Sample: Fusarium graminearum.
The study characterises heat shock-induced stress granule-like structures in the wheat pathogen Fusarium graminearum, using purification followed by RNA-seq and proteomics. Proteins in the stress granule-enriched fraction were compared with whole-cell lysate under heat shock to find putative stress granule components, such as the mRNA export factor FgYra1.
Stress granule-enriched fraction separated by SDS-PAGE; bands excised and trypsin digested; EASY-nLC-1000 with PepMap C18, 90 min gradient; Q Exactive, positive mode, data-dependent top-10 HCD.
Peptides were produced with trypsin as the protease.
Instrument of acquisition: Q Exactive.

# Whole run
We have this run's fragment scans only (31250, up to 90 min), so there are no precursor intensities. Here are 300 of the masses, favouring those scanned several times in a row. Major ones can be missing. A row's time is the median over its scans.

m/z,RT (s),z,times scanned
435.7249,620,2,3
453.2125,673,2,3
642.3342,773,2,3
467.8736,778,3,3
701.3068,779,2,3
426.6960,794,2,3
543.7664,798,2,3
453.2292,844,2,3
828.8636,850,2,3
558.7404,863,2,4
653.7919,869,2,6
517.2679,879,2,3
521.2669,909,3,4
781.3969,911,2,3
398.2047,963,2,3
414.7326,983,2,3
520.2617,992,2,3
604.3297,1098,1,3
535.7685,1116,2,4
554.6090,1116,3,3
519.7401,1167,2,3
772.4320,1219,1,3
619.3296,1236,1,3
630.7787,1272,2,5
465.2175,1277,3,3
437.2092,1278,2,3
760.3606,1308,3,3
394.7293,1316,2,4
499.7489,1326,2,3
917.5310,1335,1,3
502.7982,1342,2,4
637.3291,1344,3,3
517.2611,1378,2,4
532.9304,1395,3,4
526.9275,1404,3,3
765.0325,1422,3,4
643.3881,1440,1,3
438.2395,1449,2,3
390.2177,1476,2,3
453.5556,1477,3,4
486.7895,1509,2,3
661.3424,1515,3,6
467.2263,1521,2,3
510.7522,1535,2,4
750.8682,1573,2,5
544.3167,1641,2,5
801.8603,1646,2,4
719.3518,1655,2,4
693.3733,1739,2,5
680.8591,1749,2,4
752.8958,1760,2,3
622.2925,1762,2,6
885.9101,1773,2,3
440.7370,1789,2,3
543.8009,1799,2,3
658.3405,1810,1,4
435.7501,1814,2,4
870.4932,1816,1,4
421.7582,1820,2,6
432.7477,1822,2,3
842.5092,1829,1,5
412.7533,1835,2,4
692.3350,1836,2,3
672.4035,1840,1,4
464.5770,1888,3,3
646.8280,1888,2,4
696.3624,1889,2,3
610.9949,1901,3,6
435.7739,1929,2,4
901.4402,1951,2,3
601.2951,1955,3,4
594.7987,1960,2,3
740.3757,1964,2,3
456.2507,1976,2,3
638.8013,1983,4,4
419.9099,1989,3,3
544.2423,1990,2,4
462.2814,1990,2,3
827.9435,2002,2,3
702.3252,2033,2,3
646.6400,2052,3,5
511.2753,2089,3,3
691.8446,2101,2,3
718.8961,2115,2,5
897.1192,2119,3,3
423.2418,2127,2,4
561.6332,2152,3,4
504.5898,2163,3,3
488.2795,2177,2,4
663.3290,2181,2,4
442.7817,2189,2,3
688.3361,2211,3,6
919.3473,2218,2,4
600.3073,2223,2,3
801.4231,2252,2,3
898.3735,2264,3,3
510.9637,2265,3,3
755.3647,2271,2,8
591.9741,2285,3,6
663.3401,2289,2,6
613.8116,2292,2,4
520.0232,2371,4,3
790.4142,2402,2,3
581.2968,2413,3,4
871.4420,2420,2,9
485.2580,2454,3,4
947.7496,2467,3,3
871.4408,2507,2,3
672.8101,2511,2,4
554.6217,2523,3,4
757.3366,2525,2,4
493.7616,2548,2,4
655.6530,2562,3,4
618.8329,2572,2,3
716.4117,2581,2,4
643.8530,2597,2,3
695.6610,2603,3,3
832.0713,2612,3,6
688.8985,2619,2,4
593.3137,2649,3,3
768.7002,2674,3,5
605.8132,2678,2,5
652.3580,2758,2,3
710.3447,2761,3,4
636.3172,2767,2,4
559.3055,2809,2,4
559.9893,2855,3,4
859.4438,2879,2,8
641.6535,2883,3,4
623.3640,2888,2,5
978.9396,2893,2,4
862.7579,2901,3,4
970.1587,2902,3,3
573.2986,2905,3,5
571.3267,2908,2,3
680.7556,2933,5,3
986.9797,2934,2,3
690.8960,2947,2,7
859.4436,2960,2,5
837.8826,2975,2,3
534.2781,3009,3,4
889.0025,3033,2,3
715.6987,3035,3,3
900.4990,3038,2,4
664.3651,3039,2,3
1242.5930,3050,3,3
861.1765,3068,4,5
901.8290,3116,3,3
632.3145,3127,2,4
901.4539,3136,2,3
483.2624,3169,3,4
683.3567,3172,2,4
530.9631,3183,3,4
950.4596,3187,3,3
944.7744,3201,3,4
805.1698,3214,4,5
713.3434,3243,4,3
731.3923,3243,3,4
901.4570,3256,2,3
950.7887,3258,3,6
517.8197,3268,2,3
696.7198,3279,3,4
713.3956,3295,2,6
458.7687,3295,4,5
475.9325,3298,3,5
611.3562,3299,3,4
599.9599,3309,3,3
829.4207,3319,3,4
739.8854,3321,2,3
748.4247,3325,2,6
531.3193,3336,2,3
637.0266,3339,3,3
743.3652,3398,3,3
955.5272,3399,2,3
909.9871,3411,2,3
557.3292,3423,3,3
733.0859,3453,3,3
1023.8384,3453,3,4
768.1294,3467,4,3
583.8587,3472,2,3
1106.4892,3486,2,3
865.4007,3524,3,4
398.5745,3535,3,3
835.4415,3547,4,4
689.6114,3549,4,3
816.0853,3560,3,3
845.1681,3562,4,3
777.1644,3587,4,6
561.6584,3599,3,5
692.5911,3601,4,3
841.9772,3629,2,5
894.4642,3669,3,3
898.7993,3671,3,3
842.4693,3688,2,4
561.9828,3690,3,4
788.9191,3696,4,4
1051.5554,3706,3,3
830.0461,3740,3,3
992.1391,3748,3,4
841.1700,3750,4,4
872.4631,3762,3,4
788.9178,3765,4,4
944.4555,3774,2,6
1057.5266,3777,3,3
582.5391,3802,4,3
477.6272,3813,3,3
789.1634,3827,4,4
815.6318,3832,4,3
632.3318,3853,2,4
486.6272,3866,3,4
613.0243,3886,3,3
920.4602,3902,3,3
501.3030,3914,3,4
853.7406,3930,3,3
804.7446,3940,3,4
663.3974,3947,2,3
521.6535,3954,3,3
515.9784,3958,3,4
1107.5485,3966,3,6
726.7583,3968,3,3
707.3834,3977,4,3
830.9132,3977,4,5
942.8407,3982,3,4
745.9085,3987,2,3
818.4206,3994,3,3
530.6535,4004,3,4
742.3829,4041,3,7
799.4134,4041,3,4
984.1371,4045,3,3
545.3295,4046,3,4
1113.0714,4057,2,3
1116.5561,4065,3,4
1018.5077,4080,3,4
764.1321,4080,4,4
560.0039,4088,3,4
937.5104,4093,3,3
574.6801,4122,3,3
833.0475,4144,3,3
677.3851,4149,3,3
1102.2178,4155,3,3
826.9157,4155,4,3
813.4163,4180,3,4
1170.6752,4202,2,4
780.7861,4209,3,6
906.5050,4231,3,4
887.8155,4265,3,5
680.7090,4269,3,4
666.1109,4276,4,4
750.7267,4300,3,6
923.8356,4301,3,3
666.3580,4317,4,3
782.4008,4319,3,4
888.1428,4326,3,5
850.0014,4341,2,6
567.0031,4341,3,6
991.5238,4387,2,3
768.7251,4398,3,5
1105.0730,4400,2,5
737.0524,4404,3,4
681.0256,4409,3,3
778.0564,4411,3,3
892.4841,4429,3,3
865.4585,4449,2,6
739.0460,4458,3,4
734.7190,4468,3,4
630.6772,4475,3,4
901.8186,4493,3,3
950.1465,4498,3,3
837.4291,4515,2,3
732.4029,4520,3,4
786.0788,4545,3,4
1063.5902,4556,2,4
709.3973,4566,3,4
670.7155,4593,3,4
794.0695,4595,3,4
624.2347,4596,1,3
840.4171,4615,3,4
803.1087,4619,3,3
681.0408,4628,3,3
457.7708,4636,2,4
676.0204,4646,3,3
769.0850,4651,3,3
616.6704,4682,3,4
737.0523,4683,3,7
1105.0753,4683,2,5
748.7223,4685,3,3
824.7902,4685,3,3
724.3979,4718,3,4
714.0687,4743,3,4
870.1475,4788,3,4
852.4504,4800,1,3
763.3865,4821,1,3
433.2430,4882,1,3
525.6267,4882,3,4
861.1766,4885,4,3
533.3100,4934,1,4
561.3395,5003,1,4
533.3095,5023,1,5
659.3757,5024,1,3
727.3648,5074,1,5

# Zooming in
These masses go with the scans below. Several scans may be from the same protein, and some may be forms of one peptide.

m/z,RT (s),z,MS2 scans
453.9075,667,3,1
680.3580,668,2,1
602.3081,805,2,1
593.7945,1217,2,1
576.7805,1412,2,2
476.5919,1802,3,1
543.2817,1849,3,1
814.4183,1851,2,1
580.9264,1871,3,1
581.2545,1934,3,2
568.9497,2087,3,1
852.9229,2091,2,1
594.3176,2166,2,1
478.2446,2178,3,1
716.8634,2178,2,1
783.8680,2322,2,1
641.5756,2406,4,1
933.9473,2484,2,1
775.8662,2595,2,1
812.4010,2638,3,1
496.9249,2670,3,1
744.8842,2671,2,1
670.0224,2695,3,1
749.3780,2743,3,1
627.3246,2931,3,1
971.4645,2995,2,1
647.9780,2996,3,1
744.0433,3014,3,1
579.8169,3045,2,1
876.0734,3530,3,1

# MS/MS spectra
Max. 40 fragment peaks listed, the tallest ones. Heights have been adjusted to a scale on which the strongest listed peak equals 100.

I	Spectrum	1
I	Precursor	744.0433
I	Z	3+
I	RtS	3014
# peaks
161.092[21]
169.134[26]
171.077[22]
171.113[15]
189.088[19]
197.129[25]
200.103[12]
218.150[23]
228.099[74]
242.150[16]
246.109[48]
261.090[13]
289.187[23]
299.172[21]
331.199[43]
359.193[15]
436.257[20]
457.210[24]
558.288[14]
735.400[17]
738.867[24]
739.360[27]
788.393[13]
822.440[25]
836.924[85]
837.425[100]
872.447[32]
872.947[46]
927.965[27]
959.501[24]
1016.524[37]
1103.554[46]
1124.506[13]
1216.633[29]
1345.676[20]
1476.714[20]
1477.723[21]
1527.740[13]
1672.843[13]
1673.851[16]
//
Assigned peaks: 161.092 (a2), 169.134 (int. PV-CO), 171.077 (b2-H2O), 171.113 (int. GL), 189.088 (b2), 197.129 (int. PV), 200.103 (int. QA), 218.150 (y2), 228.099 (b3-H2O), 242.150 (int. LQ), 246.109 (b3), 261.090 (int. ME), 289.187 (y3), 299.172 (int. GLQ), 331.199 (a4), 359.193 (b4), 436.257 (y4), 457.210 (int. PVME), 558.288 (b6), 735.400 (y7), 738.867 (y14(2+)), 739.360 (b15-H2O(2+)), 788.393 (y15(2+)), 822.440 (y8), 836.924 (y16(2+)), 837.425 (y16(2+) M+1), 872.447 (y17(2+)), 872.947 (y17(2+) M+1), 927.965 (y18-NH3(2+)), 959.501 (y9), 1016.524 (y10), 1103.554 (y11), 1216.633 (y12), 1345.676 (y13), 1476.714 (y14), 1477.723 (b15-H2O), 1672.843 (y16), 1673.851 (y16 M+1)
Best match: TSGLQAPVMELSGHSGEIFAAK [very high, 99%]

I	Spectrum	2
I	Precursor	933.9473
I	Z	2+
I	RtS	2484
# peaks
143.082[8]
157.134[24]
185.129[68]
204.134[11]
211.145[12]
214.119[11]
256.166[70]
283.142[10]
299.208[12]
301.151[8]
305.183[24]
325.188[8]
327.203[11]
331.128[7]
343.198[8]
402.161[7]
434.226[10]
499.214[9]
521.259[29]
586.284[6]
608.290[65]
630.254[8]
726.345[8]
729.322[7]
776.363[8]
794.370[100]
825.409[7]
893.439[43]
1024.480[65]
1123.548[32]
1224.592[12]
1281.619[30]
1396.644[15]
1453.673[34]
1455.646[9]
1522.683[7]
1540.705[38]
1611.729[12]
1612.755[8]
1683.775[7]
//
Assigned peaks: 143.082 (int. AA), 157.134 (a2), 185.129 (b2), 204.134 (y2), 214.119 (int. AAA), 256.166 (b3), 299.208 (a4), 301.151 (int. AAAS), 305.183 (y3), 327.203 (b4), 331.128 (int. ASGD), 434.226 (y4), 521.259 (y5), 586.284 (b7), 608.290 (y6), 726.345 (b9-H2O), 776.363 (y7-H2O), 794.370 (y7), 825.409 (b10-H2O), 893.439 (y8), 1024.480 (y9), 1123.548 (y10), 1224.592 (y11), 1281.619 (y12), 1396.644 (y13), 1453.673 (y14), 1522.683 (y15-H2O), 1540.705 (y15), 1611.729 (y16)
Best match: IAAASGDGTVMVWSSETGK [very high, 99%]

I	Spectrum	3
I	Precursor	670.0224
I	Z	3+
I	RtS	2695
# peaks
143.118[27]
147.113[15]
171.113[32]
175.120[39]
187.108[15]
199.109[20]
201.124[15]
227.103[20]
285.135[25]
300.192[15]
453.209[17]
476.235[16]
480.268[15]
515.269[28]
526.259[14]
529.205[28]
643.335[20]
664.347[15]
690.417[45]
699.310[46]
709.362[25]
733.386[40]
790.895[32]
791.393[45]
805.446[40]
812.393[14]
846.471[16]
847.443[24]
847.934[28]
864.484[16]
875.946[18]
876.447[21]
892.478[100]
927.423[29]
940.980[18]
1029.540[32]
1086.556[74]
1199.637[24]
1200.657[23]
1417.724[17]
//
Assigned peaks: 143.118 (int. LG-CO), 171.113 (int. LG), 175.120 (y1), 187.108 (int. SV), 199.109 (b2-NH3), 201.124 (int. SL), 300.192 (int. SVI), 515.269 (y9(2+)), 664.347 (p-NH3(3+)), 690.417 (y6), 709.362 (y13(2+)), 790.895 (y14(2+)), 791.393 (y14(2+) M+1), 805.446 (y7), 847.443 (y15(2+)), 892.478 (y8), 1029.540 (y9), 1086.556 (y10), 1199.637 (y11), 1417.724 (y13)
Best match: KSVIYSMLGHSDTITSLR [very high, 99%]
Likely co-fragmented peptide: HFEDLGLDPEIANHNEIGSLSGGQK, charge 4, m/z 670.08; its peaks: 147.113 (y1), 285.135 (b2), 529.205 (b4), 699.310 (b6), 733.386 (y8), 812.393 (b7), 846.471 (y9), 927.423 (b8)

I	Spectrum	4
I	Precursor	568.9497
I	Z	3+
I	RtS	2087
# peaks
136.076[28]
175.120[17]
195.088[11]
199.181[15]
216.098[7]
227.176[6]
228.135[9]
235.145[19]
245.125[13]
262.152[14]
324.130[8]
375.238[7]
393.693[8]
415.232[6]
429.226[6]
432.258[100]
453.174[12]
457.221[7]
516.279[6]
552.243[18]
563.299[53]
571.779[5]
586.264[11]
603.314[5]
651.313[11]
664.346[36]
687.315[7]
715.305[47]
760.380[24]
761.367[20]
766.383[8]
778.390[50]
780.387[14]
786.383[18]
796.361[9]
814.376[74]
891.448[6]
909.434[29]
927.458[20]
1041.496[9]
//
Assigned peaks: 136.076 (Y immonium), 175.120 (y1), 195.088 (int. GH), 216.098 (int. NT), 228.135 (int. IN), 235.145 (a2), 262.152 (y2), 324.130 (int. GHE), 375.238 (y3), 415.232 (y4-NH3), 429.226 (a4), 432.258 (y4), 453.174 (int. GHEE), 457.221 (b4), 563.299 (y5), 571.779 (b10(2+)), 586.264 (b5), 664.346 (y6), 687.315 (a6), 715.305 (b6), 760.380 (y7-H2O), 761.367 (y7-NH3), 778.390 (y7), 786.383 (a7), 796.361 (b7-H2O), 814.376 (b7), 927.458 (b8), 1041.496 (b9)
Best match: YVGHEEVINTMGISR [very high, 99%]

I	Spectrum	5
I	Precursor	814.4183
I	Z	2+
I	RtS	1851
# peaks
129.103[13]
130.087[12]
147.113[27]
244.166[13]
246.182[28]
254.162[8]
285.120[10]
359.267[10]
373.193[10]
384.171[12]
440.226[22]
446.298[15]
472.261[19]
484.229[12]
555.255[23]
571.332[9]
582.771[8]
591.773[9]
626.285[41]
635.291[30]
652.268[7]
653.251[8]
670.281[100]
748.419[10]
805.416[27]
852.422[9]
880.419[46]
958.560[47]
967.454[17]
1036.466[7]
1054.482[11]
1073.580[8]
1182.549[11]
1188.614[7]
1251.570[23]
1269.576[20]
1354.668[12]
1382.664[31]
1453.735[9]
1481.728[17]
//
Assigned peaks: 129.103 (y1-H2O), 130.087 (y1-NH3), 147.113 (y1), 246.182 (y2), 254.162 (b2), 359.267 (y3), 384.171 (b7(2+)), 440.226 (b4), 446.298 (y4), 484.229 (b9(2+)), 555.255 (b5), 582.771 (b11-H2O(2+)), 591.773 (b11(2+)), 626.285 (b12-H2O(2+)), 635.291 (b12(2+)), 652.268 (b6-H2O), 653.251 (b6-NH3), 670.281 (b6), 748.419 (y7), 805.416 (p-H2O(2+)), 852.422 (a8), 880.419 (b8), 958.560 (y9), 967.454 (b9), 1036.466 (b10-H2O), 1054.482 (b10), 1073.580 (y10), 1182.549 (b11), 1188.614 (y11), 1251.570 (b12-H2O), 1269.576 (b12), 1354.668 (a13), 1382.664 (b13), 1453.735 (a14), 1481.728 (b14)
Best match: RPADDDPISSQSLVK [very high, 99%]

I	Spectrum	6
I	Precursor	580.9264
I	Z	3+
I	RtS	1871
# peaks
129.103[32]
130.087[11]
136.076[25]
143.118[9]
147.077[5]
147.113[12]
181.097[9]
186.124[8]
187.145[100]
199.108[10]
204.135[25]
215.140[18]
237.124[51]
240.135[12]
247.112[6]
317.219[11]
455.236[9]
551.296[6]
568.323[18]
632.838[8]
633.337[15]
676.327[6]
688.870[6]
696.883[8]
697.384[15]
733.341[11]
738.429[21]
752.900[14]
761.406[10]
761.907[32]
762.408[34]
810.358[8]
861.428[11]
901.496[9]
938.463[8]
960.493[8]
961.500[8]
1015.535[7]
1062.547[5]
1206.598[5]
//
Assigned peaks: 129.103 (y1-H2O), 130.087 (y1-NH3), 136.076 (Y immonium), 147.113 (y1), 237.124 (a2), 247.112 (b2-H2O), 455.236 (y4), 551.296 (y5-NH3), 568.323 (y5), 738.429 (y7), 901.496 (y8), 1015.535 (y9)
Best match: TYGDC[Carbamidomethyl]ENYGILNGHK [high, 90%]

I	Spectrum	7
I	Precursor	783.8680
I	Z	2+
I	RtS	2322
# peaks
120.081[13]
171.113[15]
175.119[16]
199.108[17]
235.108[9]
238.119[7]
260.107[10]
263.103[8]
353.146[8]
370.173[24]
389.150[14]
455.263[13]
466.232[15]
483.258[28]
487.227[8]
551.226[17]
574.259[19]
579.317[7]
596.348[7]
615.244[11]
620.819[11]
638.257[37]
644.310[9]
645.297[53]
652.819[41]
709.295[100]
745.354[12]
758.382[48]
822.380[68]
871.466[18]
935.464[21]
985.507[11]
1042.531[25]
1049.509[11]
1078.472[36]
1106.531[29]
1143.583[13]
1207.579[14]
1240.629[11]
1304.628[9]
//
Assigned peaks: 120.081 (F immonium), 171.113 (int. PT-CO), 175.119 (y1), 199.108 (int. PT), 235.108 (a2), 263.103 (b2), 370.173 (int. PTGN), 483.258 (int. PTGNL), 487.227 (y5-CH4SO), 551.226 (y5), 574.259 (y6-CH4SO), 615.244 (b6-NH3), 620.819 (y13-CH4SO(2+)), 638.257 (y6), 644.310 (y13-NH3(2+)), 645.297 (y7-CH4SO), 652.819 (y13(2+)), 709.295 (y7), 745.354 (b7), 758.382 (y8-CH4SO), 822.380 (y8), 871.466 (y9-CH4SO), 935.464 (y9), 985.507 (y10-CH4SO), 1042.531 (y11-CH4SO), 1049.509 (y10), 1106.531 (y11), 1143.583 (y12-CH4SO), 1207.579 (y12), 1240.629 (y13-CH4SO), 1304.628 (y13)
Best match: FDPTGNLIASGGM[Oxidation]DR [very high, 99%]

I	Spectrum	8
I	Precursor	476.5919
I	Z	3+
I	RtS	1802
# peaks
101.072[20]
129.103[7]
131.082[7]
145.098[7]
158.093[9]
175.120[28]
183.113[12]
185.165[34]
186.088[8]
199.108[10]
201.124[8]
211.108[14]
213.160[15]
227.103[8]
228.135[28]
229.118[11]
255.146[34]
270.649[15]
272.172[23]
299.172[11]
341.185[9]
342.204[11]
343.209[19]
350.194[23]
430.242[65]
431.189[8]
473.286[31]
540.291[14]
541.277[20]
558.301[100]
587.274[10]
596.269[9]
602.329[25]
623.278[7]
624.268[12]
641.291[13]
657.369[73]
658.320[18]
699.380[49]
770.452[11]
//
Assigned peaks: 101.072 (Q immonium), 158.093 (y1-NH3), 175.120 (y1), 185.165 (int. LV-CO), 186.088 (int. NA), 211.108 (b2-NH3), 213.160 (int. LV), 228.135 (b2), 255.146 (y2-NH3), 270.649 (y5-H2O(2+)), 272.172 (y2), 299.172 (b3), 343.209 (y3), 430.242 (y4), 540.291 (y5-H2O), 541.277 (y5-NH3), 558.301 (y5), 587.274 (b6), 641.291 (b7-NH3), 657.369 (y6), 658.320 (b7), 770.452 (y7)
Best match: LNASSNALVQSAPR [very high, 99%]

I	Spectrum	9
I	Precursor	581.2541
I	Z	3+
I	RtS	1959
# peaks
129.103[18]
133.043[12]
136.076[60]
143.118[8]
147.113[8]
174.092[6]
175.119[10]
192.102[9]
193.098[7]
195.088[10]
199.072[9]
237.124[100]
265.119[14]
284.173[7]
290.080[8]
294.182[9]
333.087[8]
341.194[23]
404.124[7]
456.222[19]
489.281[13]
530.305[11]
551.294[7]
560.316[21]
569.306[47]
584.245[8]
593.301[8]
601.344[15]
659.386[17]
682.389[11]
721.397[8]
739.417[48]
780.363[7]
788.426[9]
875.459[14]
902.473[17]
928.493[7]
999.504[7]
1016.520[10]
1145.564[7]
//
Compared with scan 6, the neutral mass is about 0.98 Da heavier. Shared peaks include scan 6's y1. Moved by the same mass: scan 6's y4 to 456.222, y5 to 569.306, y7 to 739.417, y8 to 902.473, y9 to 1016.520.
Assigned peaks: 129.103 (y1-H2O), 133.043 (C(cam) immonium), 136.076 (Y immonium), 147.113 (y1), 195.088 (int. GH), 237.124 (a2), 265.119 (b2), 284.173 (y2), 290.080 (int. C[Carbamidomethyl]E), 333.087 (int. GDC[Carbamidomethyl]), 341.194 (y3), 404.124 (int. C[Carbamidomethyl]EN), 456.222 (y4), 569.306 (y5), 682.389 (y6), 739.417 (y7), 902.473 (y8), 1016.520 (y9), 1145.564 (y10)
Best match: TYGDC[Carbamidomethyl]ENYGILN[Deamidated]GHK [very high, 99%]

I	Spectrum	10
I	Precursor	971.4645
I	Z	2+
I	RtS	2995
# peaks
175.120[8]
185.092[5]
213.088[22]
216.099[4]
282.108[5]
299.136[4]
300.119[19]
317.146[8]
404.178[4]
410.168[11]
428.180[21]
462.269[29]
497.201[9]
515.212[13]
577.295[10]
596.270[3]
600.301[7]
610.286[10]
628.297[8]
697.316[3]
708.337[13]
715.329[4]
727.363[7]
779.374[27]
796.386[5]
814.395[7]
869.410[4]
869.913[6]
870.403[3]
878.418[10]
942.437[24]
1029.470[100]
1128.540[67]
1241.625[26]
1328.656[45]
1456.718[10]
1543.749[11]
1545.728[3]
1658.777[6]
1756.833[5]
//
Assigned peaks: 175.120 (y1), 185.092 (int. SP), 213.088 (int. PD), 216.099 (int. SQ), 282.108 (int. SPD-H2O), 300.119 (int. SPD), 428.180 (int. PDSQ), 462.269 (y4), 515.212 (int. PDSQS), 577.295 (y5), 596.270 (b6-H2O), 628.297 (int. PDSQSL), 708.337 (y6), 779.374 (y7), 796.386 (b8-H2O), 814.395 (b8), 869.410 (y16-H2O(2+)), 869.913 (y16-H2O(2+) M+1), 878.418 (y16(2+)), 942.437 (y8), 1029.470 (y9), 1128.540 (y10), 1241.625 (y11), 1328.656 (y12), 1456.718 (y13), 1543.749 (y14), 1658.777 (y15)
Best match: VSPDSQSLVSYAMDSTVR [very high, 99%]

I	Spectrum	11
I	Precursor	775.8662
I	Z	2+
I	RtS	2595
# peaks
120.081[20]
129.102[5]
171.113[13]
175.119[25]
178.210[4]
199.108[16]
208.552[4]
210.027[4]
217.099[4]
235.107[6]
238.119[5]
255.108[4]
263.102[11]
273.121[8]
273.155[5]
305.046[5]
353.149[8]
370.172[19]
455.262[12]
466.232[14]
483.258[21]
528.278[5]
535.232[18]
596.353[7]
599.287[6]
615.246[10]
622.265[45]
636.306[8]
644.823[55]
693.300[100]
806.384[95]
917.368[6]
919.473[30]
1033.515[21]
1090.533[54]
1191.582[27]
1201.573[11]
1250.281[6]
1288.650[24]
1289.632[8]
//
Relative to scan 7, this peptide measures about 16.00 Da lighter. The peaks in common include that scan's b2 and y1. Shifted by that mass: that scan's y5 to 535.232, y6 to 622.265, y7 to 693.300, y8 to 806.384, y9 to 919.473.
Assigned peaks: 120.081 (F immonium), 171.113 (int. PT-CO), 175.119 (y1), 199.108 (int. PT), 235.107 (a2), 263.102 (b2), 273.121 (y2-NH3), 370.172 (int. PTGN), 483.258 (int. PTGNL), 535.232 (y5), 615.246 (b6-NH3), 622.265 (y6), 636.306 (y13-NH3(2+)), 644.823 (y13(2+)), 693.300 (y7), 806.384 (y8), 919.473 (y9), 1033.515 (y10), 1090.533 (y11), 1191.582 (y12)
Best match: FDPTGNLIASGGMDR [very high, 99%]

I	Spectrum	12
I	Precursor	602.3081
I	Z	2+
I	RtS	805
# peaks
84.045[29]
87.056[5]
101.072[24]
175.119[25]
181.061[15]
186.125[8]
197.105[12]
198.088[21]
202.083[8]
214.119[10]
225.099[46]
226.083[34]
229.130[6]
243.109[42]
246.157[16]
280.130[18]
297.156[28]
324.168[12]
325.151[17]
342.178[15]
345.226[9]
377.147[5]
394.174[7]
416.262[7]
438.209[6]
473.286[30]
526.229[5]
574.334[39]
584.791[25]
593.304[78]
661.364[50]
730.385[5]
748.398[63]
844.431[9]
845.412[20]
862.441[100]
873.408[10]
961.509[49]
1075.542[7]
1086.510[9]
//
Assigned peaks: 84.045 (Q-NH3 immonium), 87.056 (N immonium), 101.072 (a1), 175.119 (y1), 186.125 (int. NV-CO), 202.083 (int. NS), 214.119 (int. NV), 225.099 (b2-H2O), 226.083 (b2-NH3), 229.130 (y2-NH3), 243.109 (b2), 246.157 (y2), 324.168 (b3-H2O), 325.151 (b3-NH3), 342.178 (b3), 345.226 (y3), 416.262 (y4), 438.209 (b4-H2O), 473.286 (y5), 526.229 (b5-NH3), 574.334 (y6), 593.304 (p-H2O(2+)), 661.364 (y7), 730.385 (y8-H2O), 748.398 (y8), 844.431 (y9-H2O), 845.412 (y9-NH3), 862.441 (y9), 961.509 (y10)
Best match: QNVNSSTGAVAR [very high, 99%]

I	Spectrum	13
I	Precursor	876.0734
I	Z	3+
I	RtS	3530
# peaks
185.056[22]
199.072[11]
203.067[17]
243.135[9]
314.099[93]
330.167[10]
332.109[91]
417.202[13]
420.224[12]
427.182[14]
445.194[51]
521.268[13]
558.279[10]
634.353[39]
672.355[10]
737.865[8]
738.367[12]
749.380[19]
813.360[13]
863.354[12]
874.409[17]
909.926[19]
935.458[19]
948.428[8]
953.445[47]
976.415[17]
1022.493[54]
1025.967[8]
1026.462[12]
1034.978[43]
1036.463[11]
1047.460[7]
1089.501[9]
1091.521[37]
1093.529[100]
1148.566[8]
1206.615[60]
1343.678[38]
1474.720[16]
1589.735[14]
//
Assigned peaks: 185.056 (b2-H2O), 203.067 (b2), 243.135 (int. EI), 314.099 (b3-H2O), 330.167 (int. SEI), 332.109 (b3), 417.202 (a4), 420.224 (y4), 427.182 (b4-H2O), 445.194 (b4), 521.268 (y5), 558.279 (b5), 634.353 (y6), 737.865 (y13(2+)), 738.367 (y13(2+) M+1), 749.380 (y7), 874.409 (y16(2+)), 909.926 (y17(2+)), 935.458 (y8), 948.428 (b9-H2O), 953.445 (y18(2+)), 1022.493 (y9), 1025.967 (y19-H2O(2+)), 1026.462 (y19-NH3(2+)), 1034.978 (y19(2+)), 1091.521 (y20(2+)), 1093.529 (y10), 1206.615 (y11), 1343.678 (y12), 1474.720 (y13), 1589.735 (y14)
Best match: DSEILYSASADMHLASWDLTSGTR [very high, 99%]

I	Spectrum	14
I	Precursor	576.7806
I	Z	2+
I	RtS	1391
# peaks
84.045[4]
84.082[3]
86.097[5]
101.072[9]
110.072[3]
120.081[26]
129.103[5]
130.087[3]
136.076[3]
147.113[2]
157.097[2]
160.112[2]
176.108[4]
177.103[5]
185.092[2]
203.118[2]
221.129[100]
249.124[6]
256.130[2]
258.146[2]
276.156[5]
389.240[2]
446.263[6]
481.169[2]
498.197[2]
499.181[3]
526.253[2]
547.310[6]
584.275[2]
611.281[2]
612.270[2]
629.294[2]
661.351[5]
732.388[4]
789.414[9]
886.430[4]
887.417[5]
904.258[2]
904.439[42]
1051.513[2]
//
Assigned peaks: 84.045 (E-H2O immonium), 84.082 (K-NH3 immonium), 86.097 (L/I immonium), 120.081 (F immonium), 129.103 (y1-H2O), 130.087 (y1-NH3), 147.113 (y1), 221.129 (a2), 249.124 (b2), 258.146 (y2-H2O), 276.156 (y2), 389.240 (y3), 446.263 (y4), 526.253 (y10(2+)), 547.310 (y5), 661.351 (y6), 732.388 (y7), 789.414 (y8), 886.430 (y9-H2O), 887.417 (y9-NH3), 904.439 (y9), 1051.513 (y10)
Best match: TFDGANTGIEK [very high, 99%]

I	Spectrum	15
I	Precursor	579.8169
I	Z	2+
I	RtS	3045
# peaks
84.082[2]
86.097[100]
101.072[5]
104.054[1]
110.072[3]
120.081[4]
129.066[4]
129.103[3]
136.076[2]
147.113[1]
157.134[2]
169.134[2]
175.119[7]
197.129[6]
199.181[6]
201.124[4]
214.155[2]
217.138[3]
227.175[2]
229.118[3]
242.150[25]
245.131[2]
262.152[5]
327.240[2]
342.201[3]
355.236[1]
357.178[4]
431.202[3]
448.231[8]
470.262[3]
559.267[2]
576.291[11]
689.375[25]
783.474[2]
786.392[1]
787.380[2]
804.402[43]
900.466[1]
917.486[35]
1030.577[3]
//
Assigned peaks: 86.097 (L/I immonium), 101.072 (a2), 129.066 (b2), 175.119 (y1), 199.181 (int. IL-CO), 201.124 (int. LD-CO), 214.155 (a3), 227.175 (int. IL), 229.118 (int. LD), 242.150 (b3), 262.152 (y2), 327.240 (a4), 342.201 (int. ILD), 355.236 (b4), 357.178 (int. DLQ), 431.202 (y3-NH3), 448.231 (y3), 470.262 (b5), 559.267 (y4-NH3), 576.291 (y4), 689.375 (y5), 786.392 (y6-H2O), 787.380 (y6-NH3), 804.402 (y6), 900.466 (y7-NH3), 917.486 (y7), 1030.577 (y8)
Best match: GAILDLQWSR [very high, 99%]

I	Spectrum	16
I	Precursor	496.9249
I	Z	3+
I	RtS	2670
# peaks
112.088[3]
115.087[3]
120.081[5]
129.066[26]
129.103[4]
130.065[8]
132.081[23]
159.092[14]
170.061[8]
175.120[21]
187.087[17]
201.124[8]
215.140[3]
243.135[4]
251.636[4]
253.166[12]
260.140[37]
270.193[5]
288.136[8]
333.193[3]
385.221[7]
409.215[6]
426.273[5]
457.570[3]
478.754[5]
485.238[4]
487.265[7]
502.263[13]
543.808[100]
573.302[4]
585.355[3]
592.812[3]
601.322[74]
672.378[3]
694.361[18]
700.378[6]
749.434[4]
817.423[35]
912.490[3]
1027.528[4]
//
Assigned peaks: 112.088 (R-NH3 immonium), 120.081 (F immonium), 159.092 (W immonium), 175.120 (y1), 251.636 (y4(2+)), 260.140 (a2), 270.193 (int. IR), 288.136 (b2), 385.221 (int. DIR), 409.215 (y7(2+)), 478.754 (y8-NH3(2+)), 485.238 (y4-NH3), 487.265 (y8(2+)), 502.263 (y4), 543.808 (y9(2+)), 573.302 (y5), 592.812 (y10-NH3(2+)), 601.322 (y10(2+)), 694.361 (y11(2+)), 817.423 (y7)
Best match: TWDIRPFAPTER [very high, 99%]

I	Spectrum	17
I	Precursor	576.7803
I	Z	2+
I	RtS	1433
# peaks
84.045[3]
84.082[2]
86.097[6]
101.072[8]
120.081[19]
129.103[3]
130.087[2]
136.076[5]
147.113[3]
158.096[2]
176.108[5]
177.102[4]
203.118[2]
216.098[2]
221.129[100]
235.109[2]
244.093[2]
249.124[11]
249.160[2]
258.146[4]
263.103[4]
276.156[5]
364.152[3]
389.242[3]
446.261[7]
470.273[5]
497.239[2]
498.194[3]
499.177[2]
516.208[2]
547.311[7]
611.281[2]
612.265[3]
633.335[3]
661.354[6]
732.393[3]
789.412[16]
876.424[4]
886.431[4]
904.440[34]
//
The same precursor as scan 14. The peaks in common include scan 14's y2, y3, y4, y5, y6, y7, y8 and y9.
Assigned peaks: 84.045 (E-H2O immonium), 84.082 (K-NH3 immonium), 86.097 (L/I immonium), 120.081 (F immonium), 129.103 (y1-H2O), 130.087 (y1-NH3), 147.113 (y1), 216.098 (int. NT), 221.129 (a2), 235.109 (int. FD-CO), 244.093 (int. DGA), 249.124 (b2), 258.146 (y2-H2O), 263.103 (int. FD), 276.156 (y2), 364.152 (b3), 389.242 (y3), 446.261 (y4), 547.311 (y5), 661.354 (y6), 732.393 (y7), 789.412 (y8), 886.431 (y9-H2O), 904.440 (y9)
Best match: TFDGANTGIEK [very high, 99%]

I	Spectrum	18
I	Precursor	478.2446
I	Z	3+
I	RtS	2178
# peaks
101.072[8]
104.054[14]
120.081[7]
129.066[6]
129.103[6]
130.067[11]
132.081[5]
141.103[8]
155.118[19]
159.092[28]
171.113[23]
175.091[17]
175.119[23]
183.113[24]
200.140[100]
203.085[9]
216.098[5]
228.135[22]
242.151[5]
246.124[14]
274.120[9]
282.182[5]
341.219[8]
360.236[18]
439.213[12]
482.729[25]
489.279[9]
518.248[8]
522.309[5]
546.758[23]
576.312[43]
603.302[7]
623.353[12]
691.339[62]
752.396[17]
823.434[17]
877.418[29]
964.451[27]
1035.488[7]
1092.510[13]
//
Assigned peaks: 101.072 (int. GA-CO), 129.066 (int. GA), 159.092 (W immonium), 171.113 (int. LG), 175.119 (y1), 200.140 (a2), 216.098 (int. GAS), 228.135 (b2), 242.151 (int. LGA), 246.124 (int. SW-CO), 274.120 (int. SW), 341.219 (b3), 360.236 (y3), 439.213 (y7(2+)), 482.729 (y8(2+)), 489.279 (y4), 518.248 (y9(2+)), 546.758 (y10(2+)), 576.312 (y5), 603.302 (y11(2+)), 691.339 (y6), 877.418 (y7), 964.451 (y8), 1035.488 (y9), 1092.510 (y10)
Best match: NLLGASWDSEGKR [very high, 99%]

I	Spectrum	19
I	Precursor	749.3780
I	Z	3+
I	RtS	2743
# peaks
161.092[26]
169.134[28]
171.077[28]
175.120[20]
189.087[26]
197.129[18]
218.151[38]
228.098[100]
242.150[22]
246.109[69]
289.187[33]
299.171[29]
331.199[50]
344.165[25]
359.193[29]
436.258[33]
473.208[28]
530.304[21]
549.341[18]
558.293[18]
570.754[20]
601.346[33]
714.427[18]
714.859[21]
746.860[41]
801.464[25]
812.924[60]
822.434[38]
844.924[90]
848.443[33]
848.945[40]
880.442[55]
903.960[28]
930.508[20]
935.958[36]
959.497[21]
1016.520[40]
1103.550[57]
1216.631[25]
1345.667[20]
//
Compared with scan 1, this peptide measures about 16.00 Da heavier. Recurring here: scan 1's y3, y4, y8, y9, y10, y11, y12 and y13. Shifted by that mass, divided by the ion's charge: scan 1's y14(2+) to 746.860, y16(2+) to 844.924, y17(2+) to 880.442.
Assigned peaks: 161.092 (a2), 169.134 (int. PV-CO), 171.077 (b2-H2O), 189.087 (b2), 197.129 (int. PV), 218.151 (y2), 228.098 (b3-H2O), 242.150 (int. LQ), 246.109 (b3), 289.187 (y3), 299.171 (int. GLQ), 331.199 (a4), 344.165 (int. PVM[Oxidation]), 359.193 (b4), 436.258 (y4), 473.208 (int. PVM[Oxidation]E), 549.341 (y5), 558.293 (b6), 714.859 (y14-CH4SO(2+)), 746.860 (y14(2+)), 812.924 (y16-CH4SO(2+)), 822.434 (y8), 844.924 (y16(2+)), 848.443 (y17-CH4SO(2+)), 848.945 (y17-CH4SO(2+) M+1), 880.442 (y17(2+)), 935.958 (y18-NH3(2+)), 959.497 (y9), 1016.520 (y10), 1103.550 (y11), 1216.631 (y12), 1345.667 (y13)
Best match: TSGLQAPVM[Oxidation]ELSGHSGEIFAAK [very high, 99%]

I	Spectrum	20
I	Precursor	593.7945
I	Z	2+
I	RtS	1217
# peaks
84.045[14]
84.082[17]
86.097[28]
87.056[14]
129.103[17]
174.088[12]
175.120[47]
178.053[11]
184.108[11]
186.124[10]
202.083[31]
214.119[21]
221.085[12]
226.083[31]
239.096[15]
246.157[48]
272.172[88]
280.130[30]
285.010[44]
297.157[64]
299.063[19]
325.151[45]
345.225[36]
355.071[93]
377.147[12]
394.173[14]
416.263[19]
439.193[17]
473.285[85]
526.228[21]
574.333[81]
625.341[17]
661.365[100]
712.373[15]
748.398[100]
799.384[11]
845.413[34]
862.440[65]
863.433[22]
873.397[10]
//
Relative to scan 12, the neutral mass is about 17.03 Da lighter. Shared peaks include scan 12's y2, y3, y4, y5, y6, y7, y8 and y9. Shifted by that mass: scan 12's b2 to 226.083, b3 to 325.151.
Assigned peaks: 84.045 (a1), 87.056 (N immonium), 174.088 (int. NS-CO), 175.120 (y1), 186.124 (int. NV-CO), 202.083 (int. NS), 214.119 (int. NV), 226.083 (b2), 246.157 (y2), 297.157 (a3), 325.151 (b3), 345.225 (y3), 416.263 (y4), 439.193 (b4), 473.285 (y5), 526.228 (b5), 574.333 (y6), 661.365 (y7), 748.398 (y8), 845.413 (y9-NH3), 862.440 (y9)
Best match: [Gln->pyro-Glu]-QNVNSSTGAVAR [very high, 99%]

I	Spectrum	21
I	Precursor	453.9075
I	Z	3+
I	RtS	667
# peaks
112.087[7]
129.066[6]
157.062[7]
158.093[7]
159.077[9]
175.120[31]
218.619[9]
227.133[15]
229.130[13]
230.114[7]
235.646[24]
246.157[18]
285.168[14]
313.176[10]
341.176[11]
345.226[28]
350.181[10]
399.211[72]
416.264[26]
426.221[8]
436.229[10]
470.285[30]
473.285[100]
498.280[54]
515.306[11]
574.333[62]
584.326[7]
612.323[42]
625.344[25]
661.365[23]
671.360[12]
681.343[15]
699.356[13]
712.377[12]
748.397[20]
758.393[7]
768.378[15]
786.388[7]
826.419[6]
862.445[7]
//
Against scan 12, the neutral mass is about 156.10 Da heavier. Shared peaks include that scan's y2, y3, y4, y5, y6, y7, y8 and y9. Moved by the same mass: scan 12's b2 to 399.211 (b3 here), b3 to 498.280 (b4 here).
Assigned peaks: 112.087 (R-NH3 immonium), 129.066 (int. GA), 158.093 (y1-NH3), 159.077 (int. TG), 175.120 (y1), 229.130 (y2-NH3), 230.114 (int. TGA), 246.157 (y2), 285.168 (b2), 341.176 (b6-H2O(2+)), 345.226 (y3), 350.181 (b6(2+)), 399.211 (b3), 416.264 (y4), 470.285 (a4), 473.285 (y5), 498.280 (b4), 574.333 (y6), 584.326 (a5), 612.323 (b5), 661.365 (y7), 671.360 (a6), 681.343 (b6-H2O), 699.356 (b6), 748.397 (y8), 758.393 (a7), 768.378 (b7-H2O), 786.388 (b7), 862.445 (y9)
Best match: RQNVNSSTGAVAR [very high, 99%]

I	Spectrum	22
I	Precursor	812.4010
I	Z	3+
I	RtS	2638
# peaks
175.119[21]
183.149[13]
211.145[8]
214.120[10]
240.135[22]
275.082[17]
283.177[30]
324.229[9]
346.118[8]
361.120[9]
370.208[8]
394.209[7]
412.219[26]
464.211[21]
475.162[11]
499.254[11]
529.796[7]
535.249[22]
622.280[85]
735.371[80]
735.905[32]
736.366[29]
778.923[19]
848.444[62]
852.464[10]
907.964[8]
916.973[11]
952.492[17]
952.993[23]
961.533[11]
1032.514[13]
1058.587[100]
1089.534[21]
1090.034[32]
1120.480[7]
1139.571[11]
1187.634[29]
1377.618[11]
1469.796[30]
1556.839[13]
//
Assigned peaks: 175.119 (y1), 183.149 (int. PI-CO), 211.145 (int. PI), 214.120 (int. VN), 240.135 (b3-H2O), 275.082 (int. NC[Carbamidomethyl]), 283.177 (int. PGK), 324.229 (int. PIL), 346.118 (int. NC[Carbamidomethyl]A), 361.120 (int. C[Carbamidomethyl]AE), 370.208 (int. SPGK), 412.219 (int. PGKE), 464.211 (y4), 475.162 (int. NC[Carbamidomethyl]AE), 529.796 (y10(2+)), 535.249 (y5), 622.280 (y6), 735.371 (y7), 778.923 (y15(2+)), 848.444 (y8), 852.464 (y16(2+)), 907.964 (y17-H2O(2+)), 916.973 (y17(2+)), 952.492 (y18(2+)), 952.993 (y18(2+) M+1), 961.533 (y9), 1032.514 (y19(2+)), 1058.587 (y10), 1089.534 (y20(2+)), 1090.034 (y20(2+) M+1), 1120.480 (b11), 1187.634 (y11), 1377.618 (b13), 1469.796 (y14), 1556.839 (y15)
Best match: GTVNC[Carbamidomethyl]AEFSPGKEPILLSASSDR [very high, 99%]

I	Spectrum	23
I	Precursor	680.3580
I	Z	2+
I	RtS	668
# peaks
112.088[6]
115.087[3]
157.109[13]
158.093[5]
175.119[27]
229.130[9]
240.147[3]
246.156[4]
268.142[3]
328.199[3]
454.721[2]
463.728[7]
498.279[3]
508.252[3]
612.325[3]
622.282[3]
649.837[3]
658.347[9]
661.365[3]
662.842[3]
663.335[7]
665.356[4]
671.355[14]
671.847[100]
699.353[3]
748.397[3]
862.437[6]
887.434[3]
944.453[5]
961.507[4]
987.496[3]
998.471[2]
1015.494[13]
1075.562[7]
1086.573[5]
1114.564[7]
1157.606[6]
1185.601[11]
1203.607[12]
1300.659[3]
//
The same neutral mass as scan 21, at another charge and at about the same time. Recurring here: that scan's b4, b5, b6, y1, y2, y7, y8 and y9.
Assigned peaks: 112.088 (R-NH3 immonium), 157.109 (y1-H2O), 158.093 (y1-NH3), 175.119 (y1), 229.130 (y2-NH3), 246.156 (y2), 268.142 (b2-NH3), 328.199 (y3-NH3), 463.728 (b9-H2O(2+)), 498.279 (b4), 508.252 (b10(2+)), 612.325 (b5), 661.365 (y7), 671.355 (p-H2O(2+)), 671.847 (p-NH3(2+)), 699.353 (b6), 748.397 (y8), 862.437 (y9), 887.434 (b8), 944.453 (b9), 961.507 (y10), 987.496 (a10), 998.471 (b10-NH3), 1015.494 (b10), 1075.562 (y11), 1086.573 (a11), 1114.564 (b11), 1157.606 (a12), 1185.601 (b12), 1203.607 (y12)
Best match: RQNVNSSTGAVAR [very high, 99%]

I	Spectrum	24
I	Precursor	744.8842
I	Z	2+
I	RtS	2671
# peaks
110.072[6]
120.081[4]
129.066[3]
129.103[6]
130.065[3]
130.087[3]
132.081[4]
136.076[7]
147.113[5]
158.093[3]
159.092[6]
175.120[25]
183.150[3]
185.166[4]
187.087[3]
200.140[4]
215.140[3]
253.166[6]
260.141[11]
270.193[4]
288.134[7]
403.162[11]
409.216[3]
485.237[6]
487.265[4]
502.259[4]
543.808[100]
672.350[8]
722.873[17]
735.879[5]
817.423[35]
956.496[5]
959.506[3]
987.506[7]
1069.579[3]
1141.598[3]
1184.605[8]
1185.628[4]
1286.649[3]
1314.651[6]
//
Same neutral mass as scan 16, in a different charge state and at about the same time. The peaks in common include scan 16's b2, y1, y4, y7, y7(2+), y8(2+) and y9(2+).
Assigned peaks: 120.081 (F immonium), 158.093 (y1-NH3), 159.092 (W immonium), 175.120 (y1), 260.141 (a2), 270.193 (int. IR), 288.134 (b2), 403.162 (b3), 409.216 (y7(2+)), 485.237 (y4-NH3), 487.265 (y8(2+)), 502.259 (y4), 543.808 (y9(2+)), 672.350 (b5), 735.879 (p-H2O(2+)), 817.423 (y7), 956.496 (y8-NH3), 987.506 (b8), 1069.579 (y9-NH3), 1184.605 (y10-NH3), 1286.649 (a11), 1314.651 (b11)
Best match: TWDIRPFAPTER [very high, 99%]

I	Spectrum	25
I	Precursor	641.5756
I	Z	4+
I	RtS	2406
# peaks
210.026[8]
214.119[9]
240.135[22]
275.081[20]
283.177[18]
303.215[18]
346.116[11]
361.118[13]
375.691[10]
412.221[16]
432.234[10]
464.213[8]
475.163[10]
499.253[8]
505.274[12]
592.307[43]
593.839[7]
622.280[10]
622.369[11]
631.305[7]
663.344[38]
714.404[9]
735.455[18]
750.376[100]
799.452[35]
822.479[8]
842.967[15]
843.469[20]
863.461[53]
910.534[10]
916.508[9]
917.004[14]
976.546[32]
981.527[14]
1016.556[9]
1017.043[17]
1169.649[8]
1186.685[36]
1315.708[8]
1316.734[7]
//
Relative to scan 22, this peptide measures about 128.09 Da heavier. Moved by the same mass: scan 22's y1 to 303.215 (y2 here), y4 to 592.307 (y5 here), y5 to 663.344 (y6 here), y6 to 750.376 (y7 here), y7 to 863.461 (y8 here).
Assigned peaks: 214.119 (int. VN), 240.135 (b3-H2O), 275.081 (int. NC[Carbamidomethyl]), 283.177 (int. PGK), 303.215 (y2), 361.118 (int. C[Carbamidomethyl]AE), 375.691 (y7(2+)), 412.221 (int. PGKE), 432.234 (y8(2+)), 475.163 (int. NC[Carbamidomethyl]AE), 505.274 (y4), 592.307 (y5), 593.839 (y11(2+)), 663.344 (y6), 750.376 (y7), 799.452 (y15(2+)), 842.967 (y16(2+)), 843.469 (y16(2+) M+1), 863.461 (y8), 916.508 (y17(2+)), 917.004 (y17(2+) M+1), 976.546 (y9), 1169.649 (y11-NH3), 1186.685 (y11)
Best match: GTVNC[Carbamidomethyl]AEFSPGKEPILLSASSDRK [very high, 99%]

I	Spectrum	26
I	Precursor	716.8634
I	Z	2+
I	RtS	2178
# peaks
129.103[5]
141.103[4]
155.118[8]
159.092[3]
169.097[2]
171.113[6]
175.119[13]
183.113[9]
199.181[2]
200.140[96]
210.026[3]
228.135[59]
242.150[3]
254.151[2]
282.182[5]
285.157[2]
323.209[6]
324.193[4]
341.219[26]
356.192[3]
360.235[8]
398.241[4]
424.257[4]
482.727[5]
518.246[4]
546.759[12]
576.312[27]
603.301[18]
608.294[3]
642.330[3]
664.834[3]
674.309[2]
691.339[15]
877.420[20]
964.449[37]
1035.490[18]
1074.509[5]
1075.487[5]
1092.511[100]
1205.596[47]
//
Same neutral mass as scan 18, in a different charge state and at about the same time. The peaks in common include that scan's y7, y8, y8(2+), y9, y9(2+), y10, y10(2+) and y11(2+).
Assigned peaks: 159.092 (W immonium), 171.113 (int. LG), 175.119 (y1), 200.140 (a2), 228.135 (b2), 242.150 (int. LGA), 323.209 (b3-H2O), 324.193 (b3-NH3), 341.219 (b3), 360.235 (y3), 398.241 (b4), 482.727 (y8(2+)), 518.246 (y9(2+)), 546.759 (y10(2+)), 576.312 (y5), 603.301 (y11(2+)), 674.309 (y6-NH3), 691.339 (y6), 877.420 (y7), 964.449 (y8), 1035.490 (y9), 1074.509 (y10-H2O), 1075.487 (y10-NH3), 1092.511 (y10), 1205.596 (y11)
Best match: NLLGASWDSEGKR [very high, 99%]

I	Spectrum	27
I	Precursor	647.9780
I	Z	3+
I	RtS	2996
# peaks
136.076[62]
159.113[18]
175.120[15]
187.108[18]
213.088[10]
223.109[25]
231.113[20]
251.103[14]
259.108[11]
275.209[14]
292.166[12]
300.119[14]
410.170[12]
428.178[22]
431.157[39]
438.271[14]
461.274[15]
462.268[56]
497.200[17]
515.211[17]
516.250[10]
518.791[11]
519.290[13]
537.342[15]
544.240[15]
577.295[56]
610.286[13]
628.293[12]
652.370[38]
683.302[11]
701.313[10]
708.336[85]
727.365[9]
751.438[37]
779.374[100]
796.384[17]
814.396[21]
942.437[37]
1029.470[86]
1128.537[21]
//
Same neutral mass as scan 10, at another charge and at about the same time. The peaks in common include that scan's y1, y4, y5, y6, y7, y8, y9 and y10.
Assigned peaks: 136.076 (Y immonium), 159.113 (a2), 175.120 (y1), 187.108 (b2), 213.088 (int. PD), 223.109 (int. SY-CO), 251.103 (int. SY), 300.119 (int. SPD), 428.178 (int. PDSQ), 462.268 (y4), 515.211 (int. PDSQS), 577.295 (y5), 628.293 (int. PDSQSL), 683.302 (b7-H2O), 701.313 (b7), 708.336 (y6), 779.374 (y7), 796.384 (b8-H2O), 814.396 (b8), 942.437 (y8), 1029.470 (y9), 1128.537 (y10)
Best match: VSPDSQSLVSYAMDSTVR [very high, 99%]

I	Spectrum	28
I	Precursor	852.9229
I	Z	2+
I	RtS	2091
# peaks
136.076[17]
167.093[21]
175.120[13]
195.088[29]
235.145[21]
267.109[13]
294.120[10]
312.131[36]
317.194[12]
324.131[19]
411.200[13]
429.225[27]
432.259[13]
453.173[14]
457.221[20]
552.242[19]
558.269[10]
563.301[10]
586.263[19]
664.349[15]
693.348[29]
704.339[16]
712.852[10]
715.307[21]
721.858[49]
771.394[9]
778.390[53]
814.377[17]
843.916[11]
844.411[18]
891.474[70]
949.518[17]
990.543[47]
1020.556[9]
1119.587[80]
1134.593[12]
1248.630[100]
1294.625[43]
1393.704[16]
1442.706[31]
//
Same neutral mass as scan 4, at another charge and at about the same time. Recurring here: scan 4's b5, b6, b7, y1, y4, y5, y6 and y7.
Assigned peaks: 136.076 (Y immonium), 167.093 (int. GH-CO), 175.120 (y1), 195.088 (int. GH), 235.145 (a2), 267.109 (int. HE), 324.131 (int. GHE), 429.225 (a4), 432.259 (y4), 453.173 (int. GHEE), 457.221 (b4), 558.269 (a5), 563.301 (y5), 586.263 (b5), 664.349 (y6), 693.348 (y12(2+)), 712.852 (y13-H2O(2+)), 715.307 (b6), 721.858 (y13(2+)), 771.394 (y14(2+)), 778.390 (y7), 814.377 (b7), 843.916 (p-H2O(2+)), 844.411 (p-NH3(2+)), 891.474 (y8), 990.543 (y9), 1119.587 (y10), 1248.630 (y11), 1442.706 (y13)
Best match: YVGHEEVINTMGISR [very high, 99%]

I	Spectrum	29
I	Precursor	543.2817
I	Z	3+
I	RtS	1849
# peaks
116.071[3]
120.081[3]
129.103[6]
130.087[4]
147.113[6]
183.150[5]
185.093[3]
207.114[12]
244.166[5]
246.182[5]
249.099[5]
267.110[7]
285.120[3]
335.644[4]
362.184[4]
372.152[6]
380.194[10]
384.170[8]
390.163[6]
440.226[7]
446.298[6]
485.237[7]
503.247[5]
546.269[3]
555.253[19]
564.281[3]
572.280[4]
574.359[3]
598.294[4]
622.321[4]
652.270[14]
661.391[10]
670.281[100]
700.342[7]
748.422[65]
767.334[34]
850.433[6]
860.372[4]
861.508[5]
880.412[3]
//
The same neutral mass as scan 5, in a different charge state and at about the same time. Recurring here: that scan's b5, b6, b7(2+), b8, y1, y2, y4 and y7.
Assigned peaks: 129.103 (y1-H2O), 130.087 (y1-NH3), 147.113 (y1), 246.182 (y2), 335.644 (b6(2+)), 384.170 (b7(2+)), 390.163 (int. SSQS), 440.226 (b4), 446.298 (y4), 555.253 (b5), 574.359 (y5), 652.270 (b6-H2O), 661.391 (y6), 670.281 (b6), 748.422 (y7), 767.334 (b7), 861.508 (y8), 880.412 (b8)
Best match: RPADDDPISSQSLVK [very high, 99%]
Likely co-fragmented peptide: EHLPSMAC[Carbamidomethyl]GFDHPK, charge 3, m/z 542.58; its peaks: 244.166 (y2), 267.110 (b2), 380.194 (b3), 564.281 (b5), 700.342 (y6), 860.372 (y7)

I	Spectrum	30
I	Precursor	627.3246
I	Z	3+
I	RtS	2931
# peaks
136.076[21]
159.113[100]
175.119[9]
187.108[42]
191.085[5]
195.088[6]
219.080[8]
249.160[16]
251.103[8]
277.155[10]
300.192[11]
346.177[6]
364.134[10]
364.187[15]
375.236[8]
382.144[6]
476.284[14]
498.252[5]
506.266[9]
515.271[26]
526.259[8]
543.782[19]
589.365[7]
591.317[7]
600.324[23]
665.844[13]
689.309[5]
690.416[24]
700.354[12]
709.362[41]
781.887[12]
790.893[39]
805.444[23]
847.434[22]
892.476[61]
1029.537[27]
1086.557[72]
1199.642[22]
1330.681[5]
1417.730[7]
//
Relative to scan 3, the neutral mass is about 128.09 Da lighter. Recurring here: that scan's y8, y9, y9(2+), y10, y11, y13(2+), y14(2+) and y15(2+).
Assigned peaks: 136.076 (Y immonium), 159.113 (a2), 175.119 (y1), 187.108 (b2), 191.085 (int. SM-CO), 195.088 (int. GH), 219.080 (int. SM), 249.160 (int. IY-CO), 251.103 (int. YS), 277.155 (int. IY), 300.192 (b3), 346.177 (int. IYS-H2O), 364.134 (int. YSM-H2O), 364.187 (int. IYS), 375.236 (y3), 382.144 (int. YSM), 476.284 (y4), 506.266 (y9-H2O(2+)), 515.271 (y9(2+)), 543.782 (y10(2+)), 589.365 (y5), 591.317 (y11-H2O(2+)), 600.324 (y11(2+)), 665.844 (y12(2+)), 690.416 (y6), 700.354 (y13-H2O(2+)), 709.362 (y13(2+)), 781.887 (y14-H2O(2+)), 790.893 (y14(2+)), 805.444 (y7), 847.434 (y15(2+)), 892.476 (y8), 1029.537 (y9), 1086.557 (y10), 1199.642 (y11), 1330.681 (y12)
Best match: SVIYSMLGHSDTITSLR [very high, 99%]

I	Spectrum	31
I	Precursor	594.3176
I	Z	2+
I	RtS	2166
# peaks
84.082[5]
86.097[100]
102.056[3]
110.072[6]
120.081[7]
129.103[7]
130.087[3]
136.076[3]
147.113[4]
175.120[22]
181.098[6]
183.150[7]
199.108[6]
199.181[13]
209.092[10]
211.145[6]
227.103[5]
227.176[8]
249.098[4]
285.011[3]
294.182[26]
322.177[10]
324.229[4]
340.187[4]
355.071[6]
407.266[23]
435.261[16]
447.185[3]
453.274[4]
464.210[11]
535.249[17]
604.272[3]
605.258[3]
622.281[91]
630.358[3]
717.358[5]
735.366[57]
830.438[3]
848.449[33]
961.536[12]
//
Compared with scan 22, this peptide measures about 1247.56 Da lighter. Shared peaks include that scan's y1, y4, y5, y6, y7, y8 and y9.
Assigned peaks: 86.097 (L/I immonium), 102.056 (a1), 175.120 (y1), 183.150 (int. PI-CO), 199.108 (a2), 199.181 (int. IL-CO), 209.092 (b2-H2O), 211.145 (int. PI), 227.103 (b2), 227.176 (int. IL), 322.177 (b3-H2O), 324.229 (int. PIL), 340.187 (b3), 435.261 (b4-H2O), 447.185 (y4-NH3), 453.274 (b4), 464.210 (y4), 535.249 (y5), 604.272 (y6-H2O), 605.258 (y6-NH3), 622.281 (y6), 717.358 (y7-H2O), 735.366 (y7), 830.438 (y8-H2O), 848.449 (y8), 961.536 (y9)
Best match: EPILLSASSDR [very high, 99%]

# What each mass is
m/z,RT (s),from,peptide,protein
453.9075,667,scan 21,RQNVNSSTGAVAR,Uncharacterized protein (A0A8H3PMP0)
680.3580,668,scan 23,RQNVNSSTGAVAR,Uncharacterized protein (A0A8H3PMP0)
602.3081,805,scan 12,QNVNSSTGAVAR,Uncharacterized protein (A0A8H3PMP0)
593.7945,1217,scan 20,[Gln->pyro-Glu]-QNVNSSTGAVAR,Uncharacterized protein (A0A8H3PMP0)
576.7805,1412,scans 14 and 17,TFDGANTGIEK,Uncharacterized protein (A0A8H3PMP0)
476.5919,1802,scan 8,LNASSNALVQSAPR,Uncharacterized protein (A0A8H3PMP0)
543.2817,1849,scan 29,RPADDDPISSQSLVK,Uncharacterized protein (A0A8H3PMP0)
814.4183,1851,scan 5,RPADDDPISSQSLVK,Uncharacterized protein (A0A8H3PMP0)
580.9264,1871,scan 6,TYGDC[Carbamidomethyl]ENYGILNGHK,Uncharacterized protein (A0A8H3PMP0)
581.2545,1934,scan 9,TYGDC[Carbamidomethyl]ENYGILN[Deamidated]GHK,Uncharacterized protein (A0A8H3PMP0)
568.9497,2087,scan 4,YVGHEEVINTMGISR,Uncharacterized protein (A0A8H3PMP0)
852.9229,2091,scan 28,YVGHEEVINTMGISR,Uncharacterized protein (A0A8H3PMP0)
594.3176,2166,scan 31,EPILLSASSDR,Uncharacterized protein (A0A8H3PMP0)
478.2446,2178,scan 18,NLLGASWDSEGKR,Uncharacterized protein (A0A8H3PMP0)
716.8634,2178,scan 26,NLLGASWDSEGKR,Uncharacterized protein (A0A8H3PMP0)
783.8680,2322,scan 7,FDPTGNLIASGGM[Oxidation]DR,Uncharacterized protein (A0A8H3PMP0)
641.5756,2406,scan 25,GTVNC[Carbamidomethyl]AEFSPGKEPILLSASSDRK,Uncharacterized protein (A0A8H3PMP0)
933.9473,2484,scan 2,IAAASGDGTVMVWSSETGK,Uncharacterized protein (A0A8H3PMP0)
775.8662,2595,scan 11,FDPTGNLIASGGMDR,Uncharacterized protein (A0A8H3PMP0)
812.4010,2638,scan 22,GTVNC[Carbamidomethyl]AEFSPGKEPILLSASSDR,Uncharacterized protein (A0A8H3PMP0)
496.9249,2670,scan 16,TWDIRPFAPTER,Uncharacterized protein (A0A8H3PMP0)
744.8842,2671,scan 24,TWDIRPFAPTER,Uncharacterized protein (A0A8H3PMP0)
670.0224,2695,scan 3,KSVIYSMLGHSDTITSLR,Uncharacterized protein (A0A8H3PMP0)
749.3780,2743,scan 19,TSGLQAPVM[Oxidation]ELSGHSGEIFAAK,Uncharacterized protein (A0A8H3PMP0)
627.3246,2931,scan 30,SVIYSMLGHSDTITSLR,Uncharacterized protein (A0A8H3PMP0)
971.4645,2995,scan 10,VSPDSQSLVSYAMDSTVR,Uncharacterized protein (A0A8H3PMP0)
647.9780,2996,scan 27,VSPDSQSLVSYAMDSTVR,Uncharacterized protein (A0A8H3PMP0)
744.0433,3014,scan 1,TSGLQAPVMELSGHSGEIFAAK,Uncharacterized protein (A0A8H3PMP0)
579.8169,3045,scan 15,GAILDLQWSR,Uncharacterized protein (A0A8H3PMP0)
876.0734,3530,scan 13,DSEILYSASADMHLASWDLTSGTR,Uncharacterized protein (A0A8H3PMP0)

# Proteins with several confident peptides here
- Scans 1, 2, 3, 4, 5, 6, 7, 8, 9, 10, 11, 12, 13, 14, 15, 16, 17, 18, 19, 20, 21, 22, 23, 24, 25, 26, 27, 28, 29, 30 and 31: 20 peptides of Uncharacterized protein (MDCFG202_LOCUS108343, A0A8H3PMP0, Gibberella zeae). These scans cover residues 6-84, 91-139, 143-157, 221-268, 272-314 and 324-347 of its 354 residues.